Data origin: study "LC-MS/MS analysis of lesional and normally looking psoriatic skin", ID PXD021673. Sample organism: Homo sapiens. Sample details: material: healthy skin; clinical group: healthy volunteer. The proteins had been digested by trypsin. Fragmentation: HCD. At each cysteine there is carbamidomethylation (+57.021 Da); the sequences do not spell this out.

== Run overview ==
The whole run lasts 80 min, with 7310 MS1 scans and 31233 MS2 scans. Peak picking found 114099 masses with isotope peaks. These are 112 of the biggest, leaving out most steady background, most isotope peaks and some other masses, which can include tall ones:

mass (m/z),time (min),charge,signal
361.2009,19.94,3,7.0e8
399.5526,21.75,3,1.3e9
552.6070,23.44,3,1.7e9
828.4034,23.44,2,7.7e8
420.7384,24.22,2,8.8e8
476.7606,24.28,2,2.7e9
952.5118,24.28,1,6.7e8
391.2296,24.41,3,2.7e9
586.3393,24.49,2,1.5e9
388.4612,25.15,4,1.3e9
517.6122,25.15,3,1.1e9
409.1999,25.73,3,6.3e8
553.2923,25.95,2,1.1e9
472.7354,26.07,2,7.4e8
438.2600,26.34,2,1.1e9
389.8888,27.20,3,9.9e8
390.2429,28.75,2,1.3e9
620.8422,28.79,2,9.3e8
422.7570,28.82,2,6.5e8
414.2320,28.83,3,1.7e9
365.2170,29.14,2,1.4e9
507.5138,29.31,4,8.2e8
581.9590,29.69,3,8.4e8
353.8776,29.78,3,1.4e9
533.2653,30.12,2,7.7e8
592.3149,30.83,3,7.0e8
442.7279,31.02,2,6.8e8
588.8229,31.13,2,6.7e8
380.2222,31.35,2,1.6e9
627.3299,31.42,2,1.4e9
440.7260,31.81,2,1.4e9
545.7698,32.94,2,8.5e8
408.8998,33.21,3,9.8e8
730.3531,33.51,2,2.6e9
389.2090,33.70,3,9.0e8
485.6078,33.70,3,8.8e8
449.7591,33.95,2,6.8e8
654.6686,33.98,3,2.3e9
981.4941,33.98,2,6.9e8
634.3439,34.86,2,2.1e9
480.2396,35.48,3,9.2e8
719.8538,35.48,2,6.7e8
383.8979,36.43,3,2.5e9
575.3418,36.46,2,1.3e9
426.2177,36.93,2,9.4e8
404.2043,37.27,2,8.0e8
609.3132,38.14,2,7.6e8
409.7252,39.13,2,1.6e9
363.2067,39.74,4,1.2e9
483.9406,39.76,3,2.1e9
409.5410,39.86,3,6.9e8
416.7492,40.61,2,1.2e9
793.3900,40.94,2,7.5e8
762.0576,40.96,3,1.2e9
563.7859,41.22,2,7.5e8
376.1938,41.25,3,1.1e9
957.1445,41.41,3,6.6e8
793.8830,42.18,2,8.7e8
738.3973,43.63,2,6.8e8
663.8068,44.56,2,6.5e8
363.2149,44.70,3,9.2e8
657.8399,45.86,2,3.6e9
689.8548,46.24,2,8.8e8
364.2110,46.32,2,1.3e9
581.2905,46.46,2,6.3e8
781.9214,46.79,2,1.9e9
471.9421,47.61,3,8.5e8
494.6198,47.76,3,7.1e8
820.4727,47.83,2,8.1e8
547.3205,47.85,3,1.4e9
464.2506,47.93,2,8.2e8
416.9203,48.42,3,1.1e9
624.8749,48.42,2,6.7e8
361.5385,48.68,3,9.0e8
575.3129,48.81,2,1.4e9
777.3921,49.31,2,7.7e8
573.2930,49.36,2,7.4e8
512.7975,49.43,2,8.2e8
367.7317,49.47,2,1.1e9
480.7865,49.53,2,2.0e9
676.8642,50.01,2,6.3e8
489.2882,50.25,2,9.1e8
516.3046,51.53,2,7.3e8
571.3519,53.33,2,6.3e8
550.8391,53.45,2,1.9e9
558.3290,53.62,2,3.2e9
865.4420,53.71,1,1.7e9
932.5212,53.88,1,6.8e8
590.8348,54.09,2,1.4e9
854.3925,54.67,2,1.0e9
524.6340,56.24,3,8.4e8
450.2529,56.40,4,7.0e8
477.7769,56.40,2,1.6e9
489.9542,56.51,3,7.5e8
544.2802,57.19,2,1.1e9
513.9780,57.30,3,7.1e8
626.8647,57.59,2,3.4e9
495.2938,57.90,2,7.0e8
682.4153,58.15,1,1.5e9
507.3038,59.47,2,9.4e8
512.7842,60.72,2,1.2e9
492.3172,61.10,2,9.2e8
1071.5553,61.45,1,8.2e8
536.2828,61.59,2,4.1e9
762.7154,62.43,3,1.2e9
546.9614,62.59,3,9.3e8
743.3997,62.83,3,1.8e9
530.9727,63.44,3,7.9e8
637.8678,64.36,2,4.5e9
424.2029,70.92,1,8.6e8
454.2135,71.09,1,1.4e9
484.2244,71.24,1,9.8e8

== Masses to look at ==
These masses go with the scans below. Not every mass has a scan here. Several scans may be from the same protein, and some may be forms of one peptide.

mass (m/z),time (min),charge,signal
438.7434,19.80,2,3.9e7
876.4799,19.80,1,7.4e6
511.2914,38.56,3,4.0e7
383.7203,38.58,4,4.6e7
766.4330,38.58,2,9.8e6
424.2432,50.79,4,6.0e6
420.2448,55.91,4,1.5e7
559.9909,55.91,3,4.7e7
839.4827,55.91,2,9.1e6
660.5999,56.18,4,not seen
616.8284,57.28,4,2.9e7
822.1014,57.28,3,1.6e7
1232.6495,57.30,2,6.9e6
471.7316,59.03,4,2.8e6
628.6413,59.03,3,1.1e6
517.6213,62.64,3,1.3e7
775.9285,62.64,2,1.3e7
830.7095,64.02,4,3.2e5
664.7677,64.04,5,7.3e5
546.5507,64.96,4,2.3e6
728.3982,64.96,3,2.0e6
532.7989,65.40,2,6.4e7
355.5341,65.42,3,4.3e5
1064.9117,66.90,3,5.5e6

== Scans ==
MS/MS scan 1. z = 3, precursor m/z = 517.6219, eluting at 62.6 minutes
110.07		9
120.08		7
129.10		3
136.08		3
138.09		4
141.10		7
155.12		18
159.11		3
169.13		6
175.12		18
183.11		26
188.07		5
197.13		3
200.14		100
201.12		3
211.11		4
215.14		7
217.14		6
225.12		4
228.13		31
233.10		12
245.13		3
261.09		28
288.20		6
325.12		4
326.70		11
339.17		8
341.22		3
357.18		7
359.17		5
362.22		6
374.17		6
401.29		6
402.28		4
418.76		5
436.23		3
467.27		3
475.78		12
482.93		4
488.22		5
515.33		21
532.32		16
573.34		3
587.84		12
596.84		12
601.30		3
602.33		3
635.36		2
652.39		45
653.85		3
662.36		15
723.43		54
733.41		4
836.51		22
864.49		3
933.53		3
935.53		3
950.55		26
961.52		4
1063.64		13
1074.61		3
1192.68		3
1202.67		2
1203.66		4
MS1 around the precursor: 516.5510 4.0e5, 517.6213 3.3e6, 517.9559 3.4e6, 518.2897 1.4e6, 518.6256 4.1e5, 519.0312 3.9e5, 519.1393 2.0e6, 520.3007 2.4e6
Fragment annotation: 110.07 = imm. H, 175.12 = y1, 200.14 = a2, 211.11 = b2-17, 217.14 = int. LM-28, 228.13 = b2, 233.10 = int. MQ(+0.98)-28, 245.13 = int. LM, 261.09 = int. MQ(+0.98), 288.20 = y2, 326.70 = y5^2, 341.22 = int. LNL, 357.18 = int. Q(+0.98)LN, 359.17 = b3, 362.22 = y6^2, 374.17 = int. LMQ(+0.98), 401.29 = y3, 418.76 = y7^2, 436.23 = int. NLAH, 467.27 = y8-17^2, 475.78 = y8^2, 488.22 = b4, 515.33 = y4, 532.32 = y9^2, 596.84 = y10^2, 601.30 = b5, 635.36 = y5-17, 652.39 = y5, 653.85 = y11-17^2, 662.36 = y11^2, 723.43 = y6, 836.51 = y7, 933.53 = y8-17, 950.55 = y8, 1063.64 = y9, 1192.68 = y10
Peptide matches:
1. NLMQ(+0.98)LNLAHNILR (0.99)
Protein: Prolargin (PRELP, P51888)

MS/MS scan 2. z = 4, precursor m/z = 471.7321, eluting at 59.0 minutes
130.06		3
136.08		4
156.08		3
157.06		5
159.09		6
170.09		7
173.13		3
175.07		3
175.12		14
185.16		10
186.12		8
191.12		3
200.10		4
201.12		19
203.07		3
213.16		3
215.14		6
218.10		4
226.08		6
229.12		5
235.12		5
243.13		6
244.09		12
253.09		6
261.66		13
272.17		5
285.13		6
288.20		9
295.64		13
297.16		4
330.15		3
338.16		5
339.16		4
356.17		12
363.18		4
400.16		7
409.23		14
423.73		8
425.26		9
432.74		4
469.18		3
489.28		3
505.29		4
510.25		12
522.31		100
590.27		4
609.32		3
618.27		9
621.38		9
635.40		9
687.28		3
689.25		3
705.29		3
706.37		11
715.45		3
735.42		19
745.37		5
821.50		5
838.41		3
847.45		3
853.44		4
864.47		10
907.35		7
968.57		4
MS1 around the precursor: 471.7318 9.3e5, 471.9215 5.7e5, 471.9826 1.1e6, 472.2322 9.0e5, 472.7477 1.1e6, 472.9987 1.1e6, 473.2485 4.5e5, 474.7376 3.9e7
Fragment annotation: 157.06 = int. SS-18, 175.07 = int. SS, 175.12 = y1, 191.12 = a2, 201.12 = int. DL-28, 203.07 = int. SD, 215.14 = int. LE-28, 226.08 = int. EN-18, 229.12 = int. DL, 235.12 = int. PH, 243.13 = int. LE, 244.09 = int. EN, 253.09 = int. HD, 261.66 = y4^2, 285.13 = int. FH, 288.20 = y2, 338.16 = b3-18, 356.17 = b3, 400.16 = int. FHD, 423.73 = y7-18^2, 425.26 = y3, 432.74 = y7^2, 489.28 = y8^2, 505.29 = y4-17, 510.25 = y13^3, 522.31 = y4, 590.27 = a5, 618.27 = b5, 621.38 = y5, 687.28 = b6-18, 705.29 = b6, 735.42 = y6, 847.45 = y7-17, 864.47 = y7, 907.35 = b8
Peptide matches:
1. AFHDFSSDLENVPHLR (0.99)
Protein: Prolargin (PRELP, P51888)

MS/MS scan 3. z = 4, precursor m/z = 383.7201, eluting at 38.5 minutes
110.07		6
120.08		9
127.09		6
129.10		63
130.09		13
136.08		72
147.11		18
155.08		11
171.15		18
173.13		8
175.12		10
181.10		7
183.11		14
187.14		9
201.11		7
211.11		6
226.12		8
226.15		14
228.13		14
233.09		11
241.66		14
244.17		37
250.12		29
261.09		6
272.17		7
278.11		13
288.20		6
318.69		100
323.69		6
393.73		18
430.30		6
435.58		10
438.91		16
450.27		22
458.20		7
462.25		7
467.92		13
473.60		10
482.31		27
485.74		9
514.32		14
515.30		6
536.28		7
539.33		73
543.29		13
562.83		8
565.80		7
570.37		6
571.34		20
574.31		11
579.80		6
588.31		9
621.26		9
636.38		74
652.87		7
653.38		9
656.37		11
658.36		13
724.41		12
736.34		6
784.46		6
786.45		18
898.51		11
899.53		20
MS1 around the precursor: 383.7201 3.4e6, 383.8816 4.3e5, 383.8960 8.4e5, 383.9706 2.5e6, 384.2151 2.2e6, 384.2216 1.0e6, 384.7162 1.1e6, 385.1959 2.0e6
Fragment annotation: 129.10 = y1-18, 130.09 = y1-17, 136.08 = imm. Y, 147.11 = y1, 211.11 = b2-17, 226.15 = y2-18, 228.13 = b2, 244.17 = y2, 393.73 = y7^2, 435.58 = y11^3, 450.27 = y8^2, 473.60 = y12^3, 514.32 = y9^2, 562.83 = y10-17^2, 570.37 = y5, 571.34 = y10^2, 579.80 = b10-17^2, 588.31 = b10^2, 652.87 = y11^2, 786.45 = y7, 899.53 = y8
Peptide matches:
1. LNYNKLTDRGLPK (0.99)
Protein: Prolargin (PRELP, P51888)

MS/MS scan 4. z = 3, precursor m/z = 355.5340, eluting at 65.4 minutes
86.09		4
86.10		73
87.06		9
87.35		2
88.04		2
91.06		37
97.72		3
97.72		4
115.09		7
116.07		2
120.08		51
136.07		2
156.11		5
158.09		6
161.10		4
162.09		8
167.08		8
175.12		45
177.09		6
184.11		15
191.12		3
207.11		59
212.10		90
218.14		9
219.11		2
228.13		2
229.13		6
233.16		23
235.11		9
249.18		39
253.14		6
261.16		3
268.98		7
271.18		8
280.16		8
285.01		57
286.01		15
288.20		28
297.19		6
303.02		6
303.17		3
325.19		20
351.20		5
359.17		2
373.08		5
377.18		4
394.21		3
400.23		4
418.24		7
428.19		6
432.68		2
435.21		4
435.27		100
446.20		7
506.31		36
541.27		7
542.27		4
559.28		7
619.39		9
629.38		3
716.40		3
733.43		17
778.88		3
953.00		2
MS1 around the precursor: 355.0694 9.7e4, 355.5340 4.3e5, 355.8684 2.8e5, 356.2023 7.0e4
Fragment annotation: 86.10 = imm. L/I, 87.06 = imm. N, 120.08 = imm. F, 158.09 = y1-17, 175.12 = y1, 184.11 = int. PN-28, 191.12 = int. AF-28, 207.11 = a2, 212.10 = int. PN, 218.14 = y3^2, 219.11 = int. AF, 228.13 = int. NL, 233.16 = int. FI-28, 235.11 = b2, 261.16 = int. FI, 271.18 = y2-17, 288.20 = y2, 325.19 = int. PNL, 418.24 = y3-17, 428.19 = b4-18, 435.27 = y3, 446.20 = b4, 506.31 = y4, 541.27 = b5-18, 559.28 = b5, 619.39 = y5, 733.43 = y6
Peptide matches:
1. SFPNLAFIR (0.99)
Protein: Prolargin (PRELP, P51888)

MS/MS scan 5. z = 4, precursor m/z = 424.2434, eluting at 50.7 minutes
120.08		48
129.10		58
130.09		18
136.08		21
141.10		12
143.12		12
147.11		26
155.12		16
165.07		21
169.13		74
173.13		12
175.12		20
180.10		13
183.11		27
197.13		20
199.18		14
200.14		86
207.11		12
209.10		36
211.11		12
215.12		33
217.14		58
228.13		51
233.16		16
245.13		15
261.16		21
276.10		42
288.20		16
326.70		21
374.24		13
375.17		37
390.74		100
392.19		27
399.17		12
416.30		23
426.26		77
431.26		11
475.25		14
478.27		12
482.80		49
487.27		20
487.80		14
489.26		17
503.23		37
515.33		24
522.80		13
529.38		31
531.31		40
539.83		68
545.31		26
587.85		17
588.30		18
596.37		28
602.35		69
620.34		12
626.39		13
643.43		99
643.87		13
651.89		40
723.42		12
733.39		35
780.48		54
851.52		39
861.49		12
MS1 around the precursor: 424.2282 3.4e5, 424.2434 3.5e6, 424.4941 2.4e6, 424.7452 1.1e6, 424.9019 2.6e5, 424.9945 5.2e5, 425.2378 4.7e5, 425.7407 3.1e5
Fragment annotation: 129.10 = y1-18, 130.09 = y1-17, 147.11 = y1, 200.14 = a2, 209.10 = int. AH, 211.11 = b2-17, 228.13 = b2, 276.10 = int. M(+15.99)Q, 375.17 = b3, 390.74 = y6^2, 416.30 = y3, 426.26 = y7^2, 482.80 = y8^2, 503.23 = b4, 529.38 = y4, 531.31 = y9-17^2, 539.83 = y9^2, 596.37 = y10^2, 626.39 = y5-17, 643.43 = y5, 651.89 = y11-17^2, 780.48 = y6, 851.52 = y7
Peptide matches:
1. NLM(+15.99)QLNLAHNILRK (0.99)
Protein: Prolargin (PRELP, P51888)

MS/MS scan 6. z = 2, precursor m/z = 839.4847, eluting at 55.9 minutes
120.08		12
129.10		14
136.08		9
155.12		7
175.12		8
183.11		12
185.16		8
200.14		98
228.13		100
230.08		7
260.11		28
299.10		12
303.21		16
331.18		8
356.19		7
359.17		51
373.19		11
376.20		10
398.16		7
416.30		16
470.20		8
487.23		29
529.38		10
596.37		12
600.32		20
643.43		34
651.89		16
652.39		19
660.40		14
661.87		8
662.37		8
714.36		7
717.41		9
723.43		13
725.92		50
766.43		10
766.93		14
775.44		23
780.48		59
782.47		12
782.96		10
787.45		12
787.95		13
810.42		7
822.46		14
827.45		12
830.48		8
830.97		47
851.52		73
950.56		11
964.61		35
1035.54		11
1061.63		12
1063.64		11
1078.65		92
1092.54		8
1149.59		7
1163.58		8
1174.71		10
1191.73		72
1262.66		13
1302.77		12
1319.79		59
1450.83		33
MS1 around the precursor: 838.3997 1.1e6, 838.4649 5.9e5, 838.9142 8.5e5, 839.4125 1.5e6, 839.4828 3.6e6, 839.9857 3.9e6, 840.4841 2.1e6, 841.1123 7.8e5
Compared with scan 5, this peptide measures about 15.99 Da lighter. Shared peaks include that scan's b2, y3, y4, y5, y6, y7 and y10^2. Moved by the same mass: that scan's b3 to 359.17, b4 to 487.23.
Fragment annotation: 129.10 = y1-18, 200.14 = a2, 228.13 = b2, 260.11 = int. MQ, 303.21 = y2, 331.18 = a3, 356.19 = int. QLN, 359.17 = b3, 373.19 = int. LMQ, 416.30 = y3, 470.20 = b4-17, 487.23 = b4, 529.38 = y4, 596.37 = y10^2, 600.32 = b5, 643.43 = y5, 651.89 = y11-17^2, 652.39 = y11-17^2 M+1, 660.40 = y11^2, 714.36 = b6, 717.41 = y12-17^2, 725.92 = y12^2, 766.43 = b13^2, 766.93 = b13^2 M+1, 780.48 = y6, 782.47 = y13^2, 810.42 = b7-17, 827.45 = b7, 830.48 = prec-18^2, 830.97 = prec-17^2, 851.52 = y7, 964.61 = y8, 1035.54 = b9, 1061.63 = y9-17, 1078.65 = y9, 1149.59 = b10, 1174.71 = y10-17, 1191.73 = y10, 1262.66 = b11, 1302.77 = y11-17, 1319.79 = y11, 1450.83 = y12
Peptide matches:
1. NLMQLNLAHNILRK (0.99)
Protein: Prolargin (PRELP, P51888)

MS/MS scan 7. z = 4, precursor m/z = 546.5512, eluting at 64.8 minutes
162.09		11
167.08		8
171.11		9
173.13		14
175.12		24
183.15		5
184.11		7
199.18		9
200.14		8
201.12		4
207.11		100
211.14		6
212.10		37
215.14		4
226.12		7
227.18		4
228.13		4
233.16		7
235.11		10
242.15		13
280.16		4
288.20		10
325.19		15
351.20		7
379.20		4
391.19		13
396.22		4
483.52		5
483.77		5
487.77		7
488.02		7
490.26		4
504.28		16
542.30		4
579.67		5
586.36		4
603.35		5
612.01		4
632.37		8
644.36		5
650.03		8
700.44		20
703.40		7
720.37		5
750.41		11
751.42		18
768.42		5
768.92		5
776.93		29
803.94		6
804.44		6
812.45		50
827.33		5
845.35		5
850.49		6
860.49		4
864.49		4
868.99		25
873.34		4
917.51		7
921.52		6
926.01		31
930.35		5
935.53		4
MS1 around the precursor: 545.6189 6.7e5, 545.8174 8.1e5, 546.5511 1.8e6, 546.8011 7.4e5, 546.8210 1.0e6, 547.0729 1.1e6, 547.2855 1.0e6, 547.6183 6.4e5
Fragment annotation: 175.12 = y1, 184.11 = int. PN-28, 200.14 = int. NL-28, 207.11 = a2, 212.10 = int. PN, 215.14 = int. LT, 228.13 = int. NL, 235.11 = b2, 325.19 = int. PNL, 391.19 = y3, 396.22 = int. PNLA, 487.77 = y16^4, 488.02 = y16^4 M+1, 504.28 = y4, 579.67 = y14^3, 632.37 = y5, 650.03 = y16^3, 703.40 = y11^2, 768.42 = y12-17^2, 768.92 = y12-17^2 M+1, 776.93 = y12^2, 803.94 = y13-17^2, 804.44 = y13-17^2 M+1, 812.45 = y13^2, 860.49 = y14-17^2, 868.99 = y14^2, 917.51 = y15-17^2, 926.01 = y15^2
Peptide matches:
1. SFPNLAFIRLNYNKLTDR isolated at M+1 (0.99)
Protein: Prolargin (PRELP, P51888)

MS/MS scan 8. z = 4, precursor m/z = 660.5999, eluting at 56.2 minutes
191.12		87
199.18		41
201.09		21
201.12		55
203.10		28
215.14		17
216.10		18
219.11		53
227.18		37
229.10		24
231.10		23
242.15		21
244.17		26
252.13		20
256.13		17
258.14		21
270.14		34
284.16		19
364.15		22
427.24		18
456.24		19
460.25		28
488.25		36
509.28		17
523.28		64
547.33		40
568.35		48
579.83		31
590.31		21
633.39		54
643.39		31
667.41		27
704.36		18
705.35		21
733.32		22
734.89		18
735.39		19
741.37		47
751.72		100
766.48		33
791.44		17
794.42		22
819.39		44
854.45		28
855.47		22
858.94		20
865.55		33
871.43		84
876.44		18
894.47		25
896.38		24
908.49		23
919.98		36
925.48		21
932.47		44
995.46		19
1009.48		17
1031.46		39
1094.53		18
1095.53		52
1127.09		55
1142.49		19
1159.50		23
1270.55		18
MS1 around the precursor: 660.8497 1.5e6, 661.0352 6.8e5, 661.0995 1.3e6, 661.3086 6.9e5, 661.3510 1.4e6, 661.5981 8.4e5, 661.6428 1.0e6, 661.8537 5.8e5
Fragment annotation: 201.12 = b2, 258.14 = y2-18, 270.14 = b3-18, 284.16 = int. SVP, 590.31 = y5, 704.36 = y6, 751.72 = y19^3, 819.39 = y7, 854.45 = b15^2, 932.47 = y8, 1095.53 = y9, 1127.09 = y19^2
Peptide matches:
1. ISSVPAINNRLEHLYLN(+0.98)NNSIEK (0.50)
2. ISSVPAINNRLEHLYLNN(+0.98)NSIEK (0.35)
Protein: Prolargin (PRELP, P51888)

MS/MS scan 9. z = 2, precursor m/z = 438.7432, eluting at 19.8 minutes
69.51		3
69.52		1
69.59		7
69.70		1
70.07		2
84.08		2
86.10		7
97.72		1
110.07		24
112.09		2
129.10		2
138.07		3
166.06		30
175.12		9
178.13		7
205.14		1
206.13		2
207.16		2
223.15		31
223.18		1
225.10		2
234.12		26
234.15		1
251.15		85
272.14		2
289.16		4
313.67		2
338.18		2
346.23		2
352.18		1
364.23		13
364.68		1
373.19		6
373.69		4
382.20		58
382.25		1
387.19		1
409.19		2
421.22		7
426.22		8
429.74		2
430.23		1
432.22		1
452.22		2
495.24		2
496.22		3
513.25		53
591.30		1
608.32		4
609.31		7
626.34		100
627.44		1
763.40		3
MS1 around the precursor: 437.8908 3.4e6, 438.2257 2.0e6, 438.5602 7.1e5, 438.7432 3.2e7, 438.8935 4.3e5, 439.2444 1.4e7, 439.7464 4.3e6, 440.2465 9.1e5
Fragment annotation: 86.10 = imm. L/I, 110.07 = imm. H, 112.09 = imm. R-17, 175.12 = y1, 223.15 = a2, 225.10 = int. SH, 251.15 = b2, 272.14 = y2-17, 289.16 = y2, 313.67 = y5^2, 338.18 = int. HLS, 346.23 = b3-18, 364.23 = b3, 373.19 = y6-18^2, 373.69 = y6-17^2, 382.20 = y6^2, 409.19 = y3-17, 426.22 = y3, 429.74 = prec-18^2, 430.23 = prec-17^2, 452.22 = int. LSHN, 495.24 = y4-18, 496.22 = y4-17, 513.25 = y4, 608.32 = y5-18, 609.31 = y5-17, 626.34 = y5, 763.40 = y6
Peptide matches:
1. LHLSHNR (0.99)
Protein: Prolargin (PRELP, P51888)

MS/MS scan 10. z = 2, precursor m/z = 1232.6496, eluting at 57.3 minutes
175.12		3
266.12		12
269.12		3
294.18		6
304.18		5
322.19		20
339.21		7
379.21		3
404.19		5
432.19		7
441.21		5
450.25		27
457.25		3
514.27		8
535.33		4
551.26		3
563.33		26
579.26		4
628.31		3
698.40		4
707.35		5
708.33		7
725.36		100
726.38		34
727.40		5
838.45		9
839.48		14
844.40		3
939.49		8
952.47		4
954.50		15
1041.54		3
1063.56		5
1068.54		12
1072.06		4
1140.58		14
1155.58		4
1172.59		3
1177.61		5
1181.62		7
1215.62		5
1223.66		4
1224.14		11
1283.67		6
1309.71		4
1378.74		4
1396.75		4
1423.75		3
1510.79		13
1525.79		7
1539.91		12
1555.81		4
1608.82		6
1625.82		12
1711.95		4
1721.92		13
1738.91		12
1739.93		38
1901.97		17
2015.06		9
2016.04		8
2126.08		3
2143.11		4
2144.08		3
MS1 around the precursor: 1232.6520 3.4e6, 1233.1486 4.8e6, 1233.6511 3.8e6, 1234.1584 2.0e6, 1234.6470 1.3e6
Fragment annotation: 266.12 = int. HQ, 269.12 = int. PNG, 294.18 = y2, 304.18 = b3-18, 322.19 = b3, 379.21 = int. IHQ, 432.19 = int. PNGY, 450.25 = b4, 457.25 = y3, 514.27 = y4, 535.33 = a5, 563.33 = b5, 579.26 = int. PNGYF, 628.31 = y5, 708.33 = y6-17, 725.36 = y6, 838.45 = y7, 839.48 = b7, 939.49 = y8, 954.50 = b8, 1041.54 = b9, 1068.54 = y9, 1072.06 = y18^2, 1140.58 = y19^2, 1155.58 = b10, 1181.62 = y10, 1224.14 = prec-17^2, 1283.67 = b11, 1309.71 = y11, 1378.74 = b12-18, 1396.75 = b12, 1423.75 = y12, 1510.79 = y13, 1525.79 = b13, 1625.82 = y14, 1721.92 = b15-18, 1738.91 = y15, 1739.93 = b15, 1901.97 = y16, 2015.06 = y17, 2126.08 = y18-17, 2143.11 = y18
Peptide matches:
1. AIHQLYLDSNKIETIPNGYFK (0.99)
Protein: Prolargin (PRELP, P51888)

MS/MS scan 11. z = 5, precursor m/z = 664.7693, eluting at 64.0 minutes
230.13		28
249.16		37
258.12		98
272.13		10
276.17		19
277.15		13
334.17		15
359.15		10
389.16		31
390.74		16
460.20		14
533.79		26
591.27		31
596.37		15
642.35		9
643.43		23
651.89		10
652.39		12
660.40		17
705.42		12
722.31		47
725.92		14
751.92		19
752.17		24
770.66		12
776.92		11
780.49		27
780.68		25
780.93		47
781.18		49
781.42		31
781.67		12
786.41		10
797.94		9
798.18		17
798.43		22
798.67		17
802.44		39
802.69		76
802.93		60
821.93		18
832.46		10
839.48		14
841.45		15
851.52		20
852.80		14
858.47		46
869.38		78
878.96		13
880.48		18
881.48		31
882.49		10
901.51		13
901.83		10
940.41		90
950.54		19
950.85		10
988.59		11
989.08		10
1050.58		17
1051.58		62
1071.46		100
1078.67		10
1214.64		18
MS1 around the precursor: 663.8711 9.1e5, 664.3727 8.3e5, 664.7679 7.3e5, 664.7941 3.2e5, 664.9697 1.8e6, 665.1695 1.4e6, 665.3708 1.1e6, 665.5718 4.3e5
Against scan 6, this peptide measures about 1641.86 Da heavier. Shared peaks include scan 6's y5, y6, y7, y9, y10^2, y11^2 and y12^2.
Fragment annotation: 390.74 = y6^2, 596.37 = y10^2, 643.43 = y5, 651.89 = y11-17^2, 652.39 = y11-17^2 M+1, 660.40 = y11^2, 725.92 = y12^2, 780.49 = y6, 821.93 = b15^2, 839.48 = y14^2, 851.52 = y7, 858.47 = y22^3, 878.96 = b16^2, 988.59 = y17^2, 1078.67 = y9
Peptide matches:
1. LSDGVFKPDTFHGLKNLMQLNLAHNILRK (0.90)
Protein: Prolargin (PRELP, P51888)

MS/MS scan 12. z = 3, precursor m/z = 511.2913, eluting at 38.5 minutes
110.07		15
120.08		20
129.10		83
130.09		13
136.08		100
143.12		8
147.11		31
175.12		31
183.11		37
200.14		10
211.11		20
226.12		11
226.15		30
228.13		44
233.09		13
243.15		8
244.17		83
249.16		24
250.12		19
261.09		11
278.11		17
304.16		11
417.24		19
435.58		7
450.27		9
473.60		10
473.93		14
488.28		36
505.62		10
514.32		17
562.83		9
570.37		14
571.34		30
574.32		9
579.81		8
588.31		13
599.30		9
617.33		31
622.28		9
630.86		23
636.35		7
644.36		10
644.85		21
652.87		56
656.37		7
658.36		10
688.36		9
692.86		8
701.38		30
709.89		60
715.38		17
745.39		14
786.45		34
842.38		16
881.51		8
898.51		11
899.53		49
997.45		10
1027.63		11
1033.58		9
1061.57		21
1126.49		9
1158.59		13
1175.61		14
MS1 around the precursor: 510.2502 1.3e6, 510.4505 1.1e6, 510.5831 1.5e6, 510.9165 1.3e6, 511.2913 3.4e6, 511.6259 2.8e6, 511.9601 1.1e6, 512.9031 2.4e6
Same neutral mass as scan 3, at another charge and at about the same time. The peaks in common include scan 3's y7, y8, y8^2, y9^2, y10^2, y11^2, y11^3 and y12^3.
Fragment annotation: 129.10 = y1-18, 130.09 = y1-17, 136.08 = imm. Y, 147.11 = y1, 200.14 = a2, 211.11 = b2-17, 226.15 = y2-18, 228.13 = b2, 243.15 = int. NK, 244.17 = y2, 250.12 = int. NY-28, 278.11 = int. NY, 435.58 = y11^3, 450.27 = y8^2, 473.60 = y12^3, 473.93 = y12^3 M+1, 505.62 = prec-17^3, 514.32 = y9^2, 562.83 = y10-17^2, 570.37 = y5, 571.34 = y10^2, 588.31 = b10^2, 644.85 = b11^2, 652.87 = y11^2, 701.38 = y12-17^2, 709.89 = y12^2, 786.45 = y7, 881.51 = y8-18, 899.53 = y8, 1027.63 = y9, 1158.59 = b10-17, 1175.61 = b10
Peptide matches:
1. LNYNKLTDRGLPK (0.99)
Protein: Prolargin (PRELP, P51888)

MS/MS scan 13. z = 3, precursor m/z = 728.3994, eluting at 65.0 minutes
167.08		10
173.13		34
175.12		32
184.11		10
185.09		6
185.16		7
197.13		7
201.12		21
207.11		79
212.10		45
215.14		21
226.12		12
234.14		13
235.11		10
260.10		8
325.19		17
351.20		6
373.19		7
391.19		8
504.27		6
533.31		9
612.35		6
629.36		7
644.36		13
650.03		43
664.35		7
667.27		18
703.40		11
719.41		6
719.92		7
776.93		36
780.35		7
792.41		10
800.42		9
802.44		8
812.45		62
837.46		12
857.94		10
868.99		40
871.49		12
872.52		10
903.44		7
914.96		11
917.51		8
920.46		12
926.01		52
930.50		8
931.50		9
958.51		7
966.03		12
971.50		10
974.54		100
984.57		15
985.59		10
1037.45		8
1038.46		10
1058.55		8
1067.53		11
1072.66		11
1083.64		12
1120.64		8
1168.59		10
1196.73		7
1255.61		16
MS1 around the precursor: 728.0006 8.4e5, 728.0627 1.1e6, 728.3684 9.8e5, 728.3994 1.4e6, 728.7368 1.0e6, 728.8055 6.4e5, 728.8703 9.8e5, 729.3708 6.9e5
Fragment annotation: 175.12 = y1, 184.11 = int. PN-28, 197.13 = int. LT-18, 207.11 = a2, 212.10 = int. PN, 215.14 = int. LT, 235.11 = b2, 325.19 = int. PNL, 391.19 = y3, 504.27 = y4, 650.03 = y16^3, 703.40 = y11^2, 776.93 = y12^2, 812.45 = y13^2, 868.99 = y14^2, 917.51 = y15-17^2, 926.01 = y15^2, 966.03 = y16-17^2, 974.54 = y16^2
Peptide matches:
1. SFPNLAFIRLNYNKLTDR isolated at M+1 (0.99)
Protein: Prolargin (PRELP, P51888)

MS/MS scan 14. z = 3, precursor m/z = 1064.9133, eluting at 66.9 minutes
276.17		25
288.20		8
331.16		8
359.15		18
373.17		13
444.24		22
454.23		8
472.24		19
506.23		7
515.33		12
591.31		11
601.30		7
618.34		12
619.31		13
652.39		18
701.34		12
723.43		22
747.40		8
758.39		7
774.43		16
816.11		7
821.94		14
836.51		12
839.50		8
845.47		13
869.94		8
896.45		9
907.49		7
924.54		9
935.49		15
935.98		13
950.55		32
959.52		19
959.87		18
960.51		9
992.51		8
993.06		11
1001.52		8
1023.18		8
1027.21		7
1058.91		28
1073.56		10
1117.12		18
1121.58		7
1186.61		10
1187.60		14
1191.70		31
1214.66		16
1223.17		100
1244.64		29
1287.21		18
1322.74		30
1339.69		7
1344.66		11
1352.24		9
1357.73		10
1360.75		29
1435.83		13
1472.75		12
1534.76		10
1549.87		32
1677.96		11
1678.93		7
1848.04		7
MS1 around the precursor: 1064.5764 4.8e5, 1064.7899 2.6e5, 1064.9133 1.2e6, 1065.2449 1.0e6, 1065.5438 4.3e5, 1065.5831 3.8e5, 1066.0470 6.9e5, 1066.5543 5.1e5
Fragment annotation: 276.17 = int. FK, 288.20 = y2, 359.15 = int. SDGV, 373.17 = b4, 444.24 = a5, 454.23 = b5-18, 472.24 = b5, 515.33 = y4, 591.31 = a6, 601.30 = b6-18, 619.31 = b6, 652.39 = y5, 701.34 = b13^2, 723.43 = y6, 747.40 = b7, 821.94 = b15^2, 836.51 = y7, 869.94 = b16-18^2, 924.54 = y16^2, 935.49 = b17^2, 950.55 = y8, 992.51 = b18-17^2, 993.06 = y17^2, 1058.91 = prec-17^3, 1117.12 = y19^2, 1121.58 = b20^2, 1191.70 = y10, 1214.66 = y21-17^2, 1223.17 = y21^2, 1287.21 = y22^2, 1322.74 = y11, 1344.66 = b12, 1352.24 = y23-17^2, 1360.75 = y23^2, 1435.83 = y12, 1549.87 = y13, 1677.96 = y14
Peptide matches:
1. LSDGVFKPDTFHGLKNLMQLNLAHNILR isolated at M+1 (0.99)
Protein: Prolargin (PRELP, P51888)

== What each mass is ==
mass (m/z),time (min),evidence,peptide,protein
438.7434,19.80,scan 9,LHLSHNR,PRELP
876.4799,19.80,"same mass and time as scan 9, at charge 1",LHLSHNR,PRELP
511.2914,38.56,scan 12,LNYNKLTDRGLPK,PRELP
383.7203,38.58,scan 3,LNYNKLTDRGLPK,PRELP
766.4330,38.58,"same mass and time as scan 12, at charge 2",LNYNKLTDRGLPK,PRELP
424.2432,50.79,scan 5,NLM(+15.99)QLNLAHNILRK,PRELP
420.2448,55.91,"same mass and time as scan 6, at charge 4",NLMQLNLAHNILRK,PRELP
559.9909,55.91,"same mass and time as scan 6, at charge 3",NLMQLNLAHNILRK,PRELP
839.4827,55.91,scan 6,NLMQLNLAHNILRK,PRELP
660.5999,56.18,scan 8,ISSVPAINNRLEHLYLN(+0.98)NNSIEK (site uncertain),PRELP
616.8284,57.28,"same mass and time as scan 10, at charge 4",AIHQLYLDSNKIETIPNGYFK,PRELP
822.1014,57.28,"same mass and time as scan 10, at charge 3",AIHQLYLDSNKIETIPNGYFK,PRELP
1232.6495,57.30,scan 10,AIHQLYLDSNKIETIPNGYFK,PRELP
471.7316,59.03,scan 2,AFHDFSSDLENVPHLR,PRELP
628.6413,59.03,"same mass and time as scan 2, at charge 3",AFHDFSSDLENVPHLR,PRELP
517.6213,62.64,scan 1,NLMQ(+0.98)LNLAHNILR,PRELP
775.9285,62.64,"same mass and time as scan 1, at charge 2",NLMQ(+0.98)LNLAHNILR,PRELP
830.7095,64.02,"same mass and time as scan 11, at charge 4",LSDGVFKPDTFHGLKNLMQLNLAHNILRK,PRELP
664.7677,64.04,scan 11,LSDGVFKPDTFHGLKNLMQLNLAHNILRK,PRELP
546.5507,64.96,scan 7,SFPNLAFIRLNYNKLTDR isolated at M+1,PRELP
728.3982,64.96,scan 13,SFPNLAFIRLNYNKLTDR isolated at M+1,PRELP
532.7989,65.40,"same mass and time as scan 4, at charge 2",SFPNLAFIR,PRELP
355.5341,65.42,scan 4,SFPNLAFIR,PRELP
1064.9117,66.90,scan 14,LSDGVFKPDTFHGLKNLMQLNLAHNILR isolated at M+1,PRELP

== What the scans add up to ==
- Scans 1, 2, 3, 4, 5, 6, 7, 8, 9, 10, 11, 12, 13 and 14: 11 peptides of Prolargin (PRELP, P51888). These scans cover residues 207-235, 243-285, 296-325 and 338-353 of its 382 residues.